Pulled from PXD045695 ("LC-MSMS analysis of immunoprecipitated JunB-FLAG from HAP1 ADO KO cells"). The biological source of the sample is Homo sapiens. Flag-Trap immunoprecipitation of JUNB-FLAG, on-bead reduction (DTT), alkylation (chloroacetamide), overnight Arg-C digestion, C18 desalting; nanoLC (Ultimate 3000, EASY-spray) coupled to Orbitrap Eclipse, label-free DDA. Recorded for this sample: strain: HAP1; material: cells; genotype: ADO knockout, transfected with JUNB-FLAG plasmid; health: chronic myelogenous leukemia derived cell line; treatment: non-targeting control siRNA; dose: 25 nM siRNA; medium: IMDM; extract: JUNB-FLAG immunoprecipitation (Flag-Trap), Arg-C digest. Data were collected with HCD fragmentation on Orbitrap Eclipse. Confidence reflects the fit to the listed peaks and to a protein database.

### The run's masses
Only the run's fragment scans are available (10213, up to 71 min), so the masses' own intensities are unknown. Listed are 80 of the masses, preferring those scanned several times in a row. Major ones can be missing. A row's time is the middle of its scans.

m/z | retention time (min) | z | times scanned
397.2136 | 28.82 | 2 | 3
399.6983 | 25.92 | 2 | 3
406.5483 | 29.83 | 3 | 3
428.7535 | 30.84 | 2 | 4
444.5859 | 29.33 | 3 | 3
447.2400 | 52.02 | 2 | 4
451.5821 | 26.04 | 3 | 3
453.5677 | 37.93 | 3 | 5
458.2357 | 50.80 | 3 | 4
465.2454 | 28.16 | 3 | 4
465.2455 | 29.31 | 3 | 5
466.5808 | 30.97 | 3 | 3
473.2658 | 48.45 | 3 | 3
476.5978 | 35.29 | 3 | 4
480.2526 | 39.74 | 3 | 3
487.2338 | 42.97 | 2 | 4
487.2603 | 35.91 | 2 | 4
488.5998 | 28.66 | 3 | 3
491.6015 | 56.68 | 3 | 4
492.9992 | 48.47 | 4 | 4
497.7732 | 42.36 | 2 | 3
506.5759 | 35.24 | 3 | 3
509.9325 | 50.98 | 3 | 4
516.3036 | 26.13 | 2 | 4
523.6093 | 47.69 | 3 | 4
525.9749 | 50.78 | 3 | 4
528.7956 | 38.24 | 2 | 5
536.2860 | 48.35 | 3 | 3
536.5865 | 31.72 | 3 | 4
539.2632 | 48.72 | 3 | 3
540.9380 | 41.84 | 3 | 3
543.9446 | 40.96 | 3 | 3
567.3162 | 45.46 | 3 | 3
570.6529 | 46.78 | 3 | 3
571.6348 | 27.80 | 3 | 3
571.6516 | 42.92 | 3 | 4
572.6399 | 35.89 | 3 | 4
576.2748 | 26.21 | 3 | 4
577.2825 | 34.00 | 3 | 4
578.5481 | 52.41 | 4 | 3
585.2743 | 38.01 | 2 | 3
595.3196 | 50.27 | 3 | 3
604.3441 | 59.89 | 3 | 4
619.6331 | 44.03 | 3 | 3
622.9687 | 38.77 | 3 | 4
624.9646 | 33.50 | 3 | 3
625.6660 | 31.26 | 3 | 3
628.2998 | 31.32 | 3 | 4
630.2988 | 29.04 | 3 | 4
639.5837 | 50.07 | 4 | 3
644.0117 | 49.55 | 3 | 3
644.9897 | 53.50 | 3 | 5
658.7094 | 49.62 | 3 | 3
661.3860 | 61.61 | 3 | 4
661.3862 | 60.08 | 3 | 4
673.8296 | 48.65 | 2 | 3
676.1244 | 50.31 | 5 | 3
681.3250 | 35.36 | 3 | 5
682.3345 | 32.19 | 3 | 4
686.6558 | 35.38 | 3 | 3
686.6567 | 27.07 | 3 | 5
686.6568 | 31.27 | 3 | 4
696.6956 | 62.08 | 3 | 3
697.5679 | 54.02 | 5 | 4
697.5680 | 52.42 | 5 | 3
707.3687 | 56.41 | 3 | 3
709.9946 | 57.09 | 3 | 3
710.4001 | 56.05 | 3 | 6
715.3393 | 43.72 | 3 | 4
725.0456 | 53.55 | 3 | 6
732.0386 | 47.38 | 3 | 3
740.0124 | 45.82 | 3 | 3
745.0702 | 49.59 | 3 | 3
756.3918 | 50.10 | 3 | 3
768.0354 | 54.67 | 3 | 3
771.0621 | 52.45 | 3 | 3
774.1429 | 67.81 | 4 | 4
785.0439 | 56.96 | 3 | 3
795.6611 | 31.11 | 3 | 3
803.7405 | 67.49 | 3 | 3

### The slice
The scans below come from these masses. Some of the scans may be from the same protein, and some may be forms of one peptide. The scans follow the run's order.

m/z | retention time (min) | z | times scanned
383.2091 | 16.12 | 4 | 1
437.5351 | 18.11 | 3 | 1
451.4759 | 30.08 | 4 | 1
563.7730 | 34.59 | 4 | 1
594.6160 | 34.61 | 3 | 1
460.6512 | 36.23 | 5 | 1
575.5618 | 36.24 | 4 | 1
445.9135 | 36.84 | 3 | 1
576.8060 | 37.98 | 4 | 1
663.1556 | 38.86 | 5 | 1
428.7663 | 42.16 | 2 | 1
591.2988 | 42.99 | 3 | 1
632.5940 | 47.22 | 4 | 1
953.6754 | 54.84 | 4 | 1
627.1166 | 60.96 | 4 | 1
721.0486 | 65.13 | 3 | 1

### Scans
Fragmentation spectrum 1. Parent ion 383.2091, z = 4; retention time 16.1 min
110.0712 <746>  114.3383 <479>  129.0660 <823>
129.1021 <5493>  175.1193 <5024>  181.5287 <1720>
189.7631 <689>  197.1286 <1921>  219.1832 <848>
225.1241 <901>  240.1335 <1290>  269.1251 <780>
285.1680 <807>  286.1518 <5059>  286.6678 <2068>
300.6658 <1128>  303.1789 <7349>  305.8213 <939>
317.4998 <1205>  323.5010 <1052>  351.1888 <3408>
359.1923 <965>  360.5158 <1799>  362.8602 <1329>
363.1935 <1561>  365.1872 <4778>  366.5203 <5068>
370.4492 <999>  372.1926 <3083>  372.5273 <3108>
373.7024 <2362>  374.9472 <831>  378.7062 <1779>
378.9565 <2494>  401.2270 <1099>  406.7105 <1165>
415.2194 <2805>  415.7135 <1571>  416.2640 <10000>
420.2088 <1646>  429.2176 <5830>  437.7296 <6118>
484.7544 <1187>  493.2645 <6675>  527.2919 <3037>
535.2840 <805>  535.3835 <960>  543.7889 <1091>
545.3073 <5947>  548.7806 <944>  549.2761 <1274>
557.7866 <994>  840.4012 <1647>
Matched peaks:
* 175.12 = y1 +R
* 303.18 = y2 +Q
* 416.26 = y3 +L
* 545.31 = y4 +E
* 300.67 = b5++
* 365.19 = b6++ +E
* 429.22 = b7++ +Q
* 493.26 = b8++ +K
* 557.79 = b9++ +E
* 372.19 = b9+++
* 285.17 = y2-H2O
* 286.15 = y2-NH3
* 527.29 = y4-H2O
* 840.40 = b7-NH3
* 420.21 = b7-H2O++
* 484.75 = b8-NH3++
* 548.78 = b9-H2O++
* 549.28 = b9-NH3++
* 378.71 = prec-H2O++++
* 378.96 = prec-NH3++++
* 372.53 = b9+++ isotope
Rank 1: GTRREEQKELQR
Certainty: 0.99

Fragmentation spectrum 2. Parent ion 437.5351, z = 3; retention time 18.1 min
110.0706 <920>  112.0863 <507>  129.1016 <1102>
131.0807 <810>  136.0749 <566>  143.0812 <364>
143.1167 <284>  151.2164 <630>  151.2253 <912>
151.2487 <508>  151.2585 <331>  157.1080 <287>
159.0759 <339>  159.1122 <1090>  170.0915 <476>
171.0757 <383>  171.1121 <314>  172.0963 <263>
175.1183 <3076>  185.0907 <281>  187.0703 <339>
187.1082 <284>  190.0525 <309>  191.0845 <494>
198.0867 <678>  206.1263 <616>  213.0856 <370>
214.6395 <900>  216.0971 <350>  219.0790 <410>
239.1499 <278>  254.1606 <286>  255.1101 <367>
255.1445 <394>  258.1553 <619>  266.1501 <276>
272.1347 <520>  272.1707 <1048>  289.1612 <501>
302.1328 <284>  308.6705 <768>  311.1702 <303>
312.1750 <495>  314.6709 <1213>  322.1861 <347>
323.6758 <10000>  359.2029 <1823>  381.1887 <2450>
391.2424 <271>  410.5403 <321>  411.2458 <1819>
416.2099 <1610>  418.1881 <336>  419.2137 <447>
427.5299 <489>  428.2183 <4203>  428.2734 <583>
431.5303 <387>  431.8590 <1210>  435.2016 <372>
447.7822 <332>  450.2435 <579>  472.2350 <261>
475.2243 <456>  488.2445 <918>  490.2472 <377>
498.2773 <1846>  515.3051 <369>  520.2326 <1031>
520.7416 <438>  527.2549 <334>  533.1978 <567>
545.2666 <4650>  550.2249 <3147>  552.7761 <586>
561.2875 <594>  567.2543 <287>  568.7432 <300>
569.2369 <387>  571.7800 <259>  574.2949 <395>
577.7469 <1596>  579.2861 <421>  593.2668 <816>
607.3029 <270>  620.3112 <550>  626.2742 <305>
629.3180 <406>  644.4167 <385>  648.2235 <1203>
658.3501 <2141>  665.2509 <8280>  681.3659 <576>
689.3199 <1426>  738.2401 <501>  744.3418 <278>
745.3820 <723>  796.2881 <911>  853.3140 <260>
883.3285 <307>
Matched peaks:
* 175.12 = y1 +R
* 428.27 = y3 +PR
* 214.64 = y3++
* 515.31 = y4 +S
* 258.16 = y4++
* 323.68 = y5++ +M
* 381.19 = y6++ +D
* 520.23 = y8++ +YD
* 577.75 = y9++ +D
* 272.13 = b2 +RD
* 435.20 = b3 +Y
* 550.22 = b4 +D
* 665.25 = b5 +D
* 796.29 = b6 +M
* 883.33 = b7 +S
* 568.74 = b9++ +PR
* 157.11 = y1-H2O
* 411.25 = y3-NH3
* 206.13 = y3-NH3++
* 498.28 = y4-NH3
* 629.32 = y5-NH3
* 314.67 = y5-H2O++
* 744.34 = y6-NH3
* 569.24 = y9-NH3++
* 255.11 = b2-NH3
* 533.20 = b4-NH3
* 648.22 = b5-NH3
* 431.53 = prec-H2O+++
* 431.86 = prec-NH3+++
* 185.09 = int. SP
* 191.08 = int. MS-CO
* 219.08 = int. MS
* 254.16 = int. PR
* 472.24 = int. MSPR
* 112.09 = Imm-R-NH3
* 136.07 = Imm-Y
Rank 1: RDYDDMSPRR
Certainty: 0.99

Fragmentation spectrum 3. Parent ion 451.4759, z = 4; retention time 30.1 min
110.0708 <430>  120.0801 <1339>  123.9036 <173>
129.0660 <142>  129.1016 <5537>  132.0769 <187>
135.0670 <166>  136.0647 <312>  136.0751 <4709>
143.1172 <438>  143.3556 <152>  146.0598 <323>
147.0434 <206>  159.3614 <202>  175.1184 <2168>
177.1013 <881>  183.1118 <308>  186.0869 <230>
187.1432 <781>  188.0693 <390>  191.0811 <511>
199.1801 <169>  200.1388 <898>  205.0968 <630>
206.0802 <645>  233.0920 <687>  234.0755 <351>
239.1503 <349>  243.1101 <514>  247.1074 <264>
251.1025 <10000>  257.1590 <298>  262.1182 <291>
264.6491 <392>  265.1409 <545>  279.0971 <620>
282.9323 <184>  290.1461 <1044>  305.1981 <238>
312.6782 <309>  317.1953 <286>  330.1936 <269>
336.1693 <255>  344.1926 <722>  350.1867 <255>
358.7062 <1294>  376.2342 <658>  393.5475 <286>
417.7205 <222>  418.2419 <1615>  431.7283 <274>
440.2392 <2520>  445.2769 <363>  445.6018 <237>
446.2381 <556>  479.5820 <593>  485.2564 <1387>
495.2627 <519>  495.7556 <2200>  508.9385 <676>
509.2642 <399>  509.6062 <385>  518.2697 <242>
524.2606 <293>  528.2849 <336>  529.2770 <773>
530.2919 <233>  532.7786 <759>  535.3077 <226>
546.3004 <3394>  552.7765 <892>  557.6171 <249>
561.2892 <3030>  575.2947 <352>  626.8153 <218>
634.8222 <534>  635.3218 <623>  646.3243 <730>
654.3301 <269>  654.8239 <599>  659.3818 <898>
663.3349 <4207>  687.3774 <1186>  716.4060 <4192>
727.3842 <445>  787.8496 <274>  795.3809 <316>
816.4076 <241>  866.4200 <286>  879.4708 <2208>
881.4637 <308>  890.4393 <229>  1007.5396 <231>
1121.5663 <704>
Matched peaks:
* 175.12 = y1 +R
* 290.15 = y2 +D
* 418.24 = y3 +K
* 546.30 = y4 +Q
* 659.38 = y5 +I
* 330.19 = y5++
* 716.41 = y6 +G
* 358.71 = y6++
* 879.47 = y7 +Y
* 440.24 = y7++
* 1007.54 = y8 +Q
* 532.78 = y9++ +G
* 1121.57 = y10 +G
* 561.29 = y10++
* 634.82 = y11++ +F
* 663.33 = y12++ +G
* 727.38 = y13++ +K
* 485.26 = y13+++
* 508.94 = y14+++ +A
* 279.10 = b2 +DY
* 528.28 = y4-H2O
* 529.28 = y4-NH3
* 264.65 = y4-H2O++
* 265.14 = y4-NH3++
* 431.73 = y7-NH3++
* 495.26 = y8-H2O++
* 495.76 = y8-NH3++
* 524.26 = y9-NH3++
* 552.78 = y10-NH3++
* 654.33 = y12-H2O++
* 654.82 = y12-NH3++
* 251.10 = a2
* 177.10 = int. GF-CO
* 186.09 = int. GQ
* 200.14 = int. AK
* 205.10 = int. GF
* 243.11 = int. GGQ
* 257.16 = int. QK
* 262.12 = int. GFG
* 120.08 = Imm-F
* 136.08 = Imm-Y
* 635.32 = y11++ isotope
Rank 1: DYAKGFGGQYGIQKDR
Certainty: 0.99

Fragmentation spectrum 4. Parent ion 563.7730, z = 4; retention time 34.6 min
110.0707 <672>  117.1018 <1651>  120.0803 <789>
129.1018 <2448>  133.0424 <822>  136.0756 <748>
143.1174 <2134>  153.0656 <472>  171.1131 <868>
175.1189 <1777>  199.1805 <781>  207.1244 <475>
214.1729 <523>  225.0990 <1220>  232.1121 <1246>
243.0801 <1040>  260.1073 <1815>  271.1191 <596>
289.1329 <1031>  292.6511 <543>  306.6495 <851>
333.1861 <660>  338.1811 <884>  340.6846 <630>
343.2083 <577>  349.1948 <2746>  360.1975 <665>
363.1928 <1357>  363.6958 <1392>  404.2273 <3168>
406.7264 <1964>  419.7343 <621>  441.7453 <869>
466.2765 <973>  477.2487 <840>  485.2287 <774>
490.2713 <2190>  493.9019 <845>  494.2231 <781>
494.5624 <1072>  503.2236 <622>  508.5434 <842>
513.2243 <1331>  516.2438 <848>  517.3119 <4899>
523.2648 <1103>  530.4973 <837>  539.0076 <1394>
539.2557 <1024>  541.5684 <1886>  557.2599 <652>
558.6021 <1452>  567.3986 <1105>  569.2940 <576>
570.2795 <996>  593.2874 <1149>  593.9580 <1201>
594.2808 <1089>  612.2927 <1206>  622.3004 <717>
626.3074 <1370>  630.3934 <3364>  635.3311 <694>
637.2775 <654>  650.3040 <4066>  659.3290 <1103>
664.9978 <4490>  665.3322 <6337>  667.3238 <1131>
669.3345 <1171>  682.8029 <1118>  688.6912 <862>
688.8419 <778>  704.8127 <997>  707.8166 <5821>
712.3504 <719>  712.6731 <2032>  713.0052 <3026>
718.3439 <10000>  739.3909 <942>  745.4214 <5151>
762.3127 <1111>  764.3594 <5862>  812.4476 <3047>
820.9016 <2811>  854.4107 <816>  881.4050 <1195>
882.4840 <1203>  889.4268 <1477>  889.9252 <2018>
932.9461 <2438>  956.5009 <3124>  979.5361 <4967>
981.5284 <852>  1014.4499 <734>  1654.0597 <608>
Matched peaks:
* 175.12 = y1 +R
* 333.19 = y3 +GT
* 404.23 = y4 +A
* 517.31 = y5 +L
* 630.39 = y6 +I
* 745.42 = y7 +D
* 882.48 = y8 +H
* 441.75 = y8++
* 979.54 = y9 +P
* 490.27 = y9++
* 570.28 = y10++ +C[Carbamidomethyl]
* 650.30 = y11++ +C[Carbamidomethyl]
* 707.82 = y12++ +D
* 764.36 = y13++ +L
* 820.90 = y14++ +L
* 889.43 = y15++ +H
* 593.29 = y15+++
* 932.95 = y16++ +S
* 622.30 = y16+++
* 665.00 = y17+++ +K
* 718.34 = y18+++ +C[Carbamidomethyl]
* 539.01 = y18++++
* 260.11 = b2 +VC[Carbamidomethyl]
* 612.29 = b5 +KSH
* 306.65 = b5++
* 363.19 = b6++ +L
* 419.73 = b7++ +L
* 477.25 = b8++ +D
* 557.26 = b9++ +C[Carbamidomethyl]
* 637.28 = b10++ +C[Carbamidomethyl]
* 503.22 = b12+++ +PH
* 541.57 = b13+++ +D
* 594.28 = b5-H2O
* 232.11 = a2
* 225.10 = int. SH
* 289.13 = int. C[Carbamidomethyl]K
* 338.18 = int. SHL
* 466.28 = int. KSHL
* 513.22 = int. C[Carbamidomethyl]KSH
* 110.07 = Imm-H
* 133.04 = Imm-C(cam)
* 539.26 = y18++++ isotope
* 665.33 = y17+++ isotope
* 889.93 = y15++ isotope
Rank 1: VC[Carbamidomethyl]KSHLLDC[Carbamidomethyl]C[Carbamidomethyl]PHDILAGTR
Certainty: 0.99

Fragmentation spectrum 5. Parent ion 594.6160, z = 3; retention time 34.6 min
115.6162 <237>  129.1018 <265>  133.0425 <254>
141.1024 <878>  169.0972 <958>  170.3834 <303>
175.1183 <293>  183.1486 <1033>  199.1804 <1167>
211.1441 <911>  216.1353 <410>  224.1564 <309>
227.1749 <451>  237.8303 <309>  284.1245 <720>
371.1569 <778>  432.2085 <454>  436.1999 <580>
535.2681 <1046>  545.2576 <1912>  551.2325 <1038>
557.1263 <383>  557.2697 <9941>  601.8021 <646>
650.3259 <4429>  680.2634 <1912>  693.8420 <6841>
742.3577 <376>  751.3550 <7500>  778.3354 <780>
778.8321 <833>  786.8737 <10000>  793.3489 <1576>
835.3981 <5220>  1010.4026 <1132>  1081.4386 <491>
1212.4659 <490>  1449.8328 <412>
Matched peaks:
* 175.12 = y1 +R
* 436.20 = y3 +C[Carbamidomethyl]T
* 680.26 = y5 +ED
* 793.35 = y6 +L
* 1010.40 = y8 +GC[Carbamidomethyl]
* 1081.44 = y9 +A
* 1212.47 = y10 +M
* 778.34 = y13++ +SKQ
* 227.17 = b2 +LL
* 199.18 = a2
* 133.04 = Imm-C(cam)
* 778.83 = y13++ isotope
Rank 1: LLSKQMAGC[Carbamidomethyl]LEDC[Carbamidomethyl]TR
Certainty: 0.90

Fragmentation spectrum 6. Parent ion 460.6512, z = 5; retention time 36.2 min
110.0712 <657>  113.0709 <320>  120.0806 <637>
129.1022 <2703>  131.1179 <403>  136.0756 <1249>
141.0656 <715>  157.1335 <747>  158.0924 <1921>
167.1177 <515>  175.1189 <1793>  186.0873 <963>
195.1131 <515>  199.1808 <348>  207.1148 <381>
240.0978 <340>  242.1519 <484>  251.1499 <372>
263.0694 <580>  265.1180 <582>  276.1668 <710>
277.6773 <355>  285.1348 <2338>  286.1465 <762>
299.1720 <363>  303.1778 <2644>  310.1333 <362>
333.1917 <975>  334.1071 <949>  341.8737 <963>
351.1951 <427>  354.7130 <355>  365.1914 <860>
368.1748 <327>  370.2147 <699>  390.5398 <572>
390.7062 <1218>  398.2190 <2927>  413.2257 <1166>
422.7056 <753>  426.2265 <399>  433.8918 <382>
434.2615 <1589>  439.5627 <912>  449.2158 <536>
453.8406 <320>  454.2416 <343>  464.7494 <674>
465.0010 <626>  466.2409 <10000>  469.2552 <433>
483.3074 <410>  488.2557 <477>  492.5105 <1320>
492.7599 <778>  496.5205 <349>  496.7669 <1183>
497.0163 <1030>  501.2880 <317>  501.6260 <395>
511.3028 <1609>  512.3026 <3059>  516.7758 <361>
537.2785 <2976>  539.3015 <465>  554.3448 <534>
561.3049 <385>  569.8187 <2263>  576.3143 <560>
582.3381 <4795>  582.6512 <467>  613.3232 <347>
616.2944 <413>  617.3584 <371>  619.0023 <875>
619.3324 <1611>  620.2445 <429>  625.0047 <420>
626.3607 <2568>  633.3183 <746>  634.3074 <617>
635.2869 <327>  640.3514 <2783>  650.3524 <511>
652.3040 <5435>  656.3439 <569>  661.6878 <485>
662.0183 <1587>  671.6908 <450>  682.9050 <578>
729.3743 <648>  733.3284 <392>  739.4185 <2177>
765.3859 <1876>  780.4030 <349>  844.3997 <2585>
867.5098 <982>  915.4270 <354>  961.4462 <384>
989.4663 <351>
Matched peaks:
* 175.12 = y1 +R
* 276.17 = y2 +T
* 413.23 = y3 +H
* 207.11 = y3++
* 640.35 = y5 +QV
* 739.42 = y6 +V
* 370.21 = y6++
* 867.51 = y7 +K
* 434.26 = y7++
* 341.87 = y9+++ +GV
* 569.82 = y10++ +D
* 626.36 = y11++ +I
* 682.91 = y12++ +I
* 501.29 = y13+++ +H
* 539.30 = y14+++ +N
* 625.00 = y16+++ +QE
* 186.09 = b2 +NA
* 299.17 = b3 +L
* 561.30 = y10-NH3++
* 617.36 = y11-H2O++
* 537.28 = b5-H2O
* 158.09 = a2
* 365.19 = int. NHI
* 110.07 = Imm-H
* 501.63 = y13+++ isotope
Rank 1: NALQQENHIIDGVKVQVHTR
Certainty: 0.99
Probably co-isolated: FHLIAM[Oxidation]DAYQR, charge 3, m/z 460.90; its peaks: b2 285.13, y2 303.18, b3 398.22, y3 466.24, b4 511.30, b5 582.34, y5 652.30, b6 729.37, b7 844.40

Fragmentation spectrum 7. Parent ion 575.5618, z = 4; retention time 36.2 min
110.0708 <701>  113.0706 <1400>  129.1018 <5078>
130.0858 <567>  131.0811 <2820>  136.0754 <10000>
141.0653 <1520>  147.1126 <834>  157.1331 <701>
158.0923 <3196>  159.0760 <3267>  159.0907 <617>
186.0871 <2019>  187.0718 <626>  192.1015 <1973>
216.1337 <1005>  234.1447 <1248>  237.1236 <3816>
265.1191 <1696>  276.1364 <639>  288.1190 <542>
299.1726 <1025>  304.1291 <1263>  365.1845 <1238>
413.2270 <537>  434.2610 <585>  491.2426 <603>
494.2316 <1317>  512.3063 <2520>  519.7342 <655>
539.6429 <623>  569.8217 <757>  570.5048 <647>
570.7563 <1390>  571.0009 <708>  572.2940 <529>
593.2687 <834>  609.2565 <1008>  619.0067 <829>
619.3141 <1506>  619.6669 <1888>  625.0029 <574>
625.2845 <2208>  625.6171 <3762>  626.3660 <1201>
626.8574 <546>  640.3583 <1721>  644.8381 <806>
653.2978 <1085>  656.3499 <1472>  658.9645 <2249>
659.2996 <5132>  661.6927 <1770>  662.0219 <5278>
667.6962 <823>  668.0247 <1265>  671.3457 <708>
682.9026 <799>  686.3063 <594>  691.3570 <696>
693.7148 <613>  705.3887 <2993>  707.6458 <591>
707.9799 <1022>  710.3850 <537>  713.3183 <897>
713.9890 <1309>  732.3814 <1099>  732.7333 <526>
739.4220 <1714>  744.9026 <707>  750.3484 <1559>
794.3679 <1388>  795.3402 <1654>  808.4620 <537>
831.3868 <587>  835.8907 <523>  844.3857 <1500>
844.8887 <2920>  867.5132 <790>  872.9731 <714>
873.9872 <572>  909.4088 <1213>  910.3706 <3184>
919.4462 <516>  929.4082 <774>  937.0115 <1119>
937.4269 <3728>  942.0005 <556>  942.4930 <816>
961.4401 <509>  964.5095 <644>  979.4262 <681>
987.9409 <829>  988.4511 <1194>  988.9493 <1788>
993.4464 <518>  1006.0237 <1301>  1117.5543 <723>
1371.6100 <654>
Same neutral mass as scan 6, in a different charge state and at about the same time. The peaks in common include scan 6's y5, y6, y7, y7++, y10++, y11++, y12++ and y16+++.
Matched peaks:
* 413.23 = y3 +HTR
* 640.36 = y5 +QV
* 739.42 = y6 +V
* 867.51 = y7 +K
* 434.26 = y7++
* 512.31 = y9++ +GV
* 569.82 = y10++ +D
* 626.37 = y11++ +I
* 682.90 = y12++ +I
* 808.46 = y14++ +NH
* 872.97 = y15++ +E
* 937.01 = y16++ +Q
* 625.00 = y16+++
* 667.70 = y17+++ +Q
* 705.39 = y18+++ +L
* 186.09 = b2 +NA
* 299.17 = b3 +L
* 572.29 = b10-H2O++
* 158.09 = a2
* 110.07 = Imm-H
* 668.02 = y17+++ isotope
Rank 1: NALQQENHIIDGVKVQVHTR
Certainty: 0.99

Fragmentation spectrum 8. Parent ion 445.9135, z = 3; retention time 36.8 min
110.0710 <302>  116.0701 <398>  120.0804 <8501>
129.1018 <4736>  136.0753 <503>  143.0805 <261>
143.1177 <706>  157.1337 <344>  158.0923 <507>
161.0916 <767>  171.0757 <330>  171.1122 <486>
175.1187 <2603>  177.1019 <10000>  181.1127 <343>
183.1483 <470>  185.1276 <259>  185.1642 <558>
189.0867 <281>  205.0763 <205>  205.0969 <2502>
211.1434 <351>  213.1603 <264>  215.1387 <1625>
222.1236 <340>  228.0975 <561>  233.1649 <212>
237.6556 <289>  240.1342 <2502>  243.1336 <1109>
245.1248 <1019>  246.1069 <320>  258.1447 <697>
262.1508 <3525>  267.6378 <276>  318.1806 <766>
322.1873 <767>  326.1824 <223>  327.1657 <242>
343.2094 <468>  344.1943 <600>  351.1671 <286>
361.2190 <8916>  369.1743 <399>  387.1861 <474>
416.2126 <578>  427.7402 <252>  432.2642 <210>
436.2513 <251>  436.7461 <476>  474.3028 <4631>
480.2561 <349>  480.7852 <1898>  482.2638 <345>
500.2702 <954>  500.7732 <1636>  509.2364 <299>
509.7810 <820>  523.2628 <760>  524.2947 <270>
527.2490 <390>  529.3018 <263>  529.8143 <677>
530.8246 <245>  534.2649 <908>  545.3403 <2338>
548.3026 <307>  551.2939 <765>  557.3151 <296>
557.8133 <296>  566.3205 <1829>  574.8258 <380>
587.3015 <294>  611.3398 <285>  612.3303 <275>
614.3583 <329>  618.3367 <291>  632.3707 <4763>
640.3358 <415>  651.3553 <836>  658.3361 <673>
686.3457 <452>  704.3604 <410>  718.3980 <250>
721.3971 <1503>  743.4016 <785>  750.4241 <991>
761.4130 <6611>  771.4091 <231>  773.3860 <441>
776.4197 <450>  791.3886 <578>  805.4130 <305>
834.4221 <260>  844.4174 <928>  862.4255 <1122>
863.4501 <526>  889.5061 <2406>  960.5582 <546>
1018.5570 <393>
Matched peaks:
* 175.12 = y1 +R
* 262.15 = y2 +S
* 361.22 = y3 +V
* 181.11 = y3++
* 474.30 = y4 +I
* 237.66 = y4++
* 545.34 = y5 +A
* 632.37 = y6 +S
* 761.41 = y7 +E
* 889.51 = y8 +K
* 1018.56 = y9 +E
* 509.78 = y9++
* 566.32 = y10++ +L
* 205.10 = b2 +GF
* 318.18 = b3 +L
* 704.36 = b6 +EKE
* 791.39 = b7 +S
* 862.43 = b8 +A
* 158.09 = y1-NH3
* 245.12 = y2-NH3
* 343.21 = y3-H2O
* 344.19 = y3-NH3
* 614.36 = y6-H2O
* 743.40 = y7-H2O
* 436.25 = y8-H2O++
* 436.75 = y8-NH3++
* 500.77 = y9-H2O++
* 557.81 = y10-NH3++
* 686.35 = b6-H2O
* 773.39 = b7-H2O
* 844.42 = b8-H2O
* 177.10 = a2
* 157.13 = int. AI-CO
* 185.13 = int. AI
* 185.16 = int. IV-CO
* 213.16 = int. IV
* 215.14 = int. LE-CO
* 240.13 = int. EK-H2O
* 243.13 = int. LE
* 258.14 = int. EK
* 369.17 = int. EKE-H2O
* 387.19 = int. EKE
* 416.21 = int. KESA
* 500.27 = int. LEKE
* 120.08 = Imm-F
Rank 1: GFLEKESAIVSR
Certainty: 0.99

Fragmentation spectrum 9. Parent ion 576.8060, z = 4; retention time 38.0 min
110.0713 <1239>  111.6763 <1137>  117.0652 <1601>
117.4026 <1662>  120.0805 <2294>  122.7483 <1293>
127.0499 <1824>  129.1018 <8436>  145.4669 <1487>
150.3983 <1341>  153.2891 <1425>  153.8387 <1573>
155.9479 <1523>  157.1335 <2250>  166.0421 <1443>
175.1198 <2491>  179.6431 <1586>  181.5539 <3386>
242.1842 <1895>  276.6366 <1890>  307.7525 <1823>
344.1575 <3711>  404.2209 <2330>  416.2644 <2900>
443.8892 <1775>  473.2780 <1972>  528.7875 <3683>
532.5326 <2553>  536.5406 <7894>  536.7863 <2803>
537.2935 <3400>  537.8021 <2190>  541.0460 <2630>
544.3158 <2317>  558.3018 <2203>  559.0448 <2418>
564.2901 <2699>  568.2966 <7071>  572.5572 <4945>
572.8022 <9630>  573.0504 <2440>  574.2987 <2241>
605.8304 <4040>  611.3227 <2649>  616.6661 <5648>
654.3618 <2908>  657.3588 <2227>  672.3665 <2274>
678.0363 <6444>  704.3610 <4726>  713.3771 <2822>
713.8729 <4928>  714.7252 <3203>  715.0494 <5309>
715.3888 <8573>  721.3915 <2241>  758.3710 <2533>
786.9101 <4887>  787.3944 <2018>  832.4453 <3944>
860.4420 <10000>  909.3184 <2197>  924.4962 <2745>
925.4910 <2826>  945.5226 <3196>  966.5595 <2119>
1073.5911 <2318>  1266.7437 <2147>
Matched peaks:
* 175.12 = y1 +R
* 416.26 = y3 +LQ
* 544.32 = y4 +Q
* 704.36 = y5 +C[Carbamidomethyl]
* 832.45 = y6 +K
* 945.52 = y7 +L
* 1073.59 = y8 +Q
* 537.29 = y8++
* 605.83 = y9++ +H
* 404.22 = y9+++
* 713.38 = y11++ +NT
* 786.91 = y12++ +F
* 860.44 = y13++ +F
* 924.50 = y14++ +K
* 616.67 = y14+++
* 654.36 = y15+++ +L
* 678.04 = y16+++ +A
* 344.16 = b4
* 528.79 = y8-NH3++
* 127.05 = b2-H2O
* 715.39 = b7-NH3
* 117.07 = a2
* 572.56 = prec-NH3++++
* 110.07 = Imm-H
* 120.08 = Imm-F
Rank 1: GSQALKFFNTHQLKC[Carbamidomethyl]QLQR
Certainty: 0.99

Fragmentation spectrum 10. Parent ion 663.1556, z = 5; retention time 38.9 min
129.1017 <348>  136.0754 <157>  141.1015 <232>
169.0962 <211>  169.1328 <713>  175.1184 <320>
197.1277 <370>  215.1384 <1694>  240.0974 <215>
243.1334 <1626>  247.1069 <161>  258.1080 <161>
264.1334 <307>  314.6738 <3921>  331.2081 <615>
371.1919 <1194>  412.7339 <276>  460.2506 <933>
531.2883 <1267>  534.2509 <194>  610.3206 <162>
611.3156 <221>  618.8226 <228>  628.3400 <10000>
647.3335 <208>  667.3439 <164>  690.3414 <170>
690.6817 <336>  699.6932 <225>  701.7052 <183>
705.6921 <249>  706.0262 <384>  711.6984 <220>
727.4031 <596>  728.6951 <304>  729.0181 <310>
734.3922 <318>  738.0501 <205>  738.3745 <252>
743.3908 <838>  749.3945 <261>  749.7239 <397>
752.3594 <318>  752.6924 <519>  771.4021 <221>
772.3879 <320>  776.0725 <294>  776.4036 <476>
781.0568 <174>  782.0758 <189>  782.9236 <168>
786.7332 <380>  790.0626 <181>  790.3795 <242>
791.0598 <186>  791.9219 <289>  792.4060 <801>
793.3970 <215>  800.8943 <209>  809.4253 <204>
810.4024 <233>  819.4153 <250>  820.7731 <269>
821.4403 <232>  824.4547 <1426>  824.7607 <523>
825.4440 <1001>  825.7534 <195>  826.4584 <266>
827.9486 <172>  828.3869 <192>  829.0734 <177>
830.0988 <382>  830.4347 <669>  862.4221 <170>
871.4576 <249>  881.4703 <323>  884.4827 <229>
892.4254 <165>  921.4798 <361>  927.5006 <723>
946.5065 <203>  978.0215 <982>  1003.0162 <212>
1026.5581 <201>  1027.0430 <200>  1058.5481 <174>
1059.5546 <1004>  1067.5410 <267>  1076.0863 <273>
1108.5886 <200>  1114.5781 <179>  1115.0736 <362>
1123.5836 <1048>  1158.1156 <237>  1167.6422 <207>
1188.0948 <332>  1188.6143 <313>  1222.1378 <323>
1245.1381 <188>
Matched peaks:
* 175.12 = y1 +R
* 331.21 = y3 +GV
* 460.25 = y4 +E
* 531.29 = y5 +A
* 628.34 = y6 +P
* 314.67 = y6++
* 727.40 = y7 +V
* 824.45 = y8 +P
* 412.73 = y8++
* 243.13 = b2 +LE
* 371.19 = b3 +Q
* 534.25 = b4 +Y
* 1188.09 = b23++
* 792.41 = b23+++
* 830.10 = b24+++ +L
* 611.32 = y6-NH3
* 215.14 = a2
* 141.10 = int. PA-CO
* 169.10 = int. PA
* 169.13 = int. PV-CO
* 197.13 = int. PV
* 240.10 = int. EQ-H2O
* 258.11 = int. EQ
* 136.08 = Imm-Y
* 830.43 = b24+++ isotope
Rank 1: LEQYTSAIEGTKSAKPTKPAASDLPVPAEGVR
Certainty: 0.90

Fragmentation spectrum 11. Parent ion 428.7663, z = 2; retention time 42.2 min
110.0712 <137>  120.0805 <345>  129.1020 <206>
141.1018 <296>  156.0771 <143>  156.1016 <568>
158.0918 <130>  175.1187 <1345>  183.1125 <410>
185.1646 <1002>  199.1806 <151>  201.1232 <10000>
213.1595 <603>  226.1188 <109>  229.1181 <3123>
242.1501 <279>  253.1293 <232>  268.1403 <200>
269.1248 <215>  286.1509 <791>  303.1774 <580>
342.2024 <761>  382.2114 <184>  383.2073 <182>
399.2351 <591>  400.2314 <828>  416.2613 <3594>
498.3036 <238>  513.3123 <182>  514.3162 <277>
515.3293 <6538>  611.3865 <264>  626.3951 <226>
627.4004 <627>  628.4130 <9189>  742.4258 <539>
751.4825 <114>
Matched peaks:
* 175.12 = y1 +R
* 303.18 = y2 +Q
* 416.26 = y3 +L
* 515.33 = y4 +V
* 628.41 = y5 +I
* 229.12 = b2 +DI
* 342.20 = b3 +I
* 158.09 = y1-NH3
* 286.15 = y2-NH3
* 399.24 = y3-NH3
* 498.30 = y4-NH3
* 611.39 = y5-NH3
* 201.12 = a2
* 185.16 = int. IV-CO
* 213.16 = int. IV
* 242.15 = int. LQ
Rank 1: DIIVLQR
Certainty: 0.99

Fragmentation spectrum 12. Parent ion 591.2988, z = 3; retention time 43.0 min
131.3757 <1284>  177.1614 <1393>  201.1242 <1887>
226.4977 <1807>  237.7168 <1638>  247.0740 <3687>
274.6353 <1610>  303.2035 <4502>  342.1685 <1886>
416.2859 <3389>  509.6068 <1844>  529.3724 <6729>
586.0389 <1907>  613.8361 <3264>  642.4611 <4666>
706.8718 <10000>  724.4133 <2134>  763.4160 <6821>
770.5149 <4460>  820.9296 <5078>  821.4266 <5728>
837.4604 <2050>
Matched peaks:
* 724.41 = y6
* 613.84 = y10++
* 706.87 = y12++ +GE
* 763.42 = y13++ +L
* 820.93 = y14++ +D
* 247.07 = b2 +MD
* 821.43 = y14++ isotope
Rank 1: MDLGEC[Carbamidomethyl]TKIHDLALR
Certainty: 0.90

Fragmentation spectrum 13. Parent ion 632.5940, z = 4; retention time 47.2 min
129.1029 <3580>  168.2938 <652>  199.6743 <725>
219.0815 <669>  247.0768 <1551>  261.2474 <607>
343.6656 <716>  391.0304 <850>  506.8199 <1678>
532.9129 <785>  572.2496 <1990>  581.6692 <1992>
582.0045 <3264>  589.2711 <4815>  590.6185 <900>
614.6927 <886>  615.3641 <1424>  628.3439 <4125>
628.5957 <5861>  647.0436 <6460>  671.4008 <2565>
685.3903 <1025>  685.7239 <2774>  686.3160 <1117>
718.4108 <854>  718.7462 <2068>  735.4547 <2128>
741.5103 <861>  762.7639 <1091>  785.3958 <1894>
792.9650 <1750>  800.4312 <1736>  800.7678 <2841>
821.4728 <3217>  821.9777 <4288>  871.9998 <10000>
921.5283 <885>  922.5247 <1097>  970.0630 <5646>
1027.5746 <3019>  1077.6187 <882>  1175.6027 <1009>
Matched peaks:
* 741.51 = y6
* 506.82 = y8++ +RD
* 671.40 = y11++ +LTD
* 735.45 = y12++ +K
* 792.97 = y13++ +D
* 821.47 = y14++ +G
* 872.00 = y15++ +T
* 581.67 = y15+++
* 921.53 = y16++ +V
* 614.69 = y16+++
* 970.06 = y17++ +P
* 647.04 = y17+++
* 1027.57 = y18++ +D
* 685.39 = y18+++
* 718.41 = y19+++ +V
* 800.43 = y21+++ +DM
* 589.27 = b5
* 686.32 = b6 +P
* 343.67 = b6++
* 785.40 = b7 +V
* 572.25 = b5-NH3
* 628.34 = prec-NH3++++
* 219.08 = int. DM-CO
* 247.08 = int. DM
* 582.00 = y15+++ isotope
* 628.60 = prec-NH3++++ isotope
* 718.75 = y19+++ isotope
* 800.77 = y21+++ isotope
* 821.98 = y14++ isotope
Rank 1: KDMVDPVTGDKLTDRDIIVLQR
Certainty: 0.99

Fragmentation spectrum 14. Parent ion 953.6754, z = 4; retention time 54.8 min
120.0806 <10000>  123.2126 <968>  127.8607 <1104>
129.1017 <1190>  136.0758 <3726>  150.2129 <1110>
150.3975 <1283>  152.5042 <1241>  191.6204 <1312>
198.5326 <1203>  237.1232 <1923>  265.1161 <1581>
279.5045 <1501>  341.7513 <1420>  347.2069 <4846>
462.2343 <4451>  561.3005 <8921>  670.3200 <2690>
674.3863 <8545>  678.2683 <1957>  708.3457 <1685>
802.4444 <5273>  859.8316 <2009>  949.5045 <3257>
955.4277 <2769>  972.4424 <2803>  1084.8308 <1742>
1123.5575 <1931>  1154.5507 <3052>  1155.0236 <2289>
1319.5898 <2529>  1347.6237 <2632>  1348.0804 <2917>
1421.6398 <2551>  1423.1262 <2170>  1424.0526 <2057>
Matched peaks:
* 347.21 = y3 +TAR
* 462.23 = y4 +D
* 561.30 = y5 +V
* 674.39 = y6 +L
* 802.44 = y7 +Q
* 949.50 = y8 +F
* 1123.56 = y10 +SS
* 955.43 = y16++
* 265.12 = b2 +YT
* 670.32 = b5 +NKY
* 972.44 = b8 +SSQ
* 237.12 = a2
* 120.08 = Imm-F
* 136.08 = Imm-Y
Rank 1: YTNKYSSQFGGGSQYAYFHEEDESSFQLVDTAR
Certainty: 0.90

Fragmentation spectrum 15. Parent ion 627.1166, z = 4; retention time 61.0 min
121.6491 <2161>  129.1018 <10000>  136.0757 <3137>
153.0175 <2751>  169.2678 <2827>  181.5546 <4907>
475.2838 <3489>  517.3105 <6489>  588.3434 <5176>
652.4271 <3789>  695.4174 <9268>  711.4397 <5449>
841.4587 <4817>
Matched peaks:
* 517.31 = y5
* 588.34 = y6 +A
* 695.42 = y13++
* 841.46 = y15++ +YE
* 711.44 = b7
* 136.08 = Imm-Y
Rank 1: KVLADLAIYEPKTFKSLAALASR
Certainty: 0.60

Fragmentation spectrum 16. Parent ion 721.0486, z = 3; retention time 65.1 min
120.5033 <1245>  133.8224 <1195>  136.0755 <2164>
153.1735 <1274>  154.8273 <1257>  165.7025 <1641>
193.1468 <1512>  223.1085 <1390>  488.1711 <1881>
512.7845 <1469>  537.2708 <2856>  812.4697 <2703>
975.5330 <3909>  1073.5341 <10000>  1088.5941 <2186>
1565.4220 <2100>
Matched peaks:
* 1073.53 = y9
* 537.27 = y9++
* 812.47 = b8
* 975.53 = b9 +Y
* 1088.59 = b10 +I
* 136.08 = Imm-Y
Rank 1: RVGDLLASYIPEDEALMLR
Certainty: 0.60

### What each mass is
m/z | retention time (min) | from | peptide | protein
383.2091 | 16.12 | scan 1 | GTRREEQKELQR | NOSIP
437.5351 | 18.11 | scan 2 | RDYDDMSPRR | HNRNPK
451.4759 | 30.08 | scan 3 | DYAKGFGGQYGIQKDR | HCLS1
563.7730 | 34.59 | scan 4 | VC[Carbamidomethyl]KSHLLDC[Carbamidomethyl]C[Carbamidomethyl]PHDILAGTR | LUC7L
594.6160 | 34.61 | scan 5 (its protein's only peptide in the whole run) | LLSKQMAGC[Carbamidomethyl]LEDC[Carbamidomethyl]TR | POLRMT (rests on one peptide)
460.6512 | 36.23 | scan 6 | NALQQENHIIDGVKVQVHTR | SLIRP
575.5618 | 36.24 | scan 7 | NALQQENHIIDGVKVQVHTR | SLIRP
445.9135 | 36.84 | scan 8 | GFLEKESAIVSR | NOSIP
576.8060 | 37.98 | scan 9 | GSQALKFFNTHQLKC[Carbamidomethyl]QLQR | TRIP12
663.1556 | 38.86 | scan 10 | LEQYTSAIEGTKSAKPTKPAASDLPVPAEGVR | CALD1
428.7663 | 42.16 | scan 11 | DIIVLQR | NOSIP
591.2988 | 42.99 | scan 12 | MDLGEC[Carbamidomethyl]TKIHDLALR | LUC7L
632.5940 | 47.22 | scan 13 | KDMVDPVTGDKLTDRDIIVLQR | NOSIP
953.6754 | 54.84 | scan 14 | YTNKYSSQFGGGSQYAYFHEEDESSFQLVDTAR | EIF3D
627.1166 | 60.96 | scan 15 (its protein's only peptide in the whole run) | KVLADLAIYEPKTFKSLAALASR (uncertain) | MRPL20, if the peptide is right (rests on one peptide)
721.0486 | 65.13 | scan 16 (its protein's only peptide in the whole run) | RVGDLLASYIPEDEALMLR (uncertain) | SCNM1, if the peptide is right (rests on one peptide)

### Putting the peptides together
- Scans 1, 8, 11 and 13: 4 peptides of Nitric oxide synthase-interacting protein (NOSIP, Q9Y314). These scans cover residues 93-104, 113-124 and 257-278 of its 301 residues.
- Scans 4 and 12: 2 peptides of Putative RNA-binding protein Luc7-like 1 (LUC7L, Q9NQ29). These scans cover residues 35-68 of its 371 residues.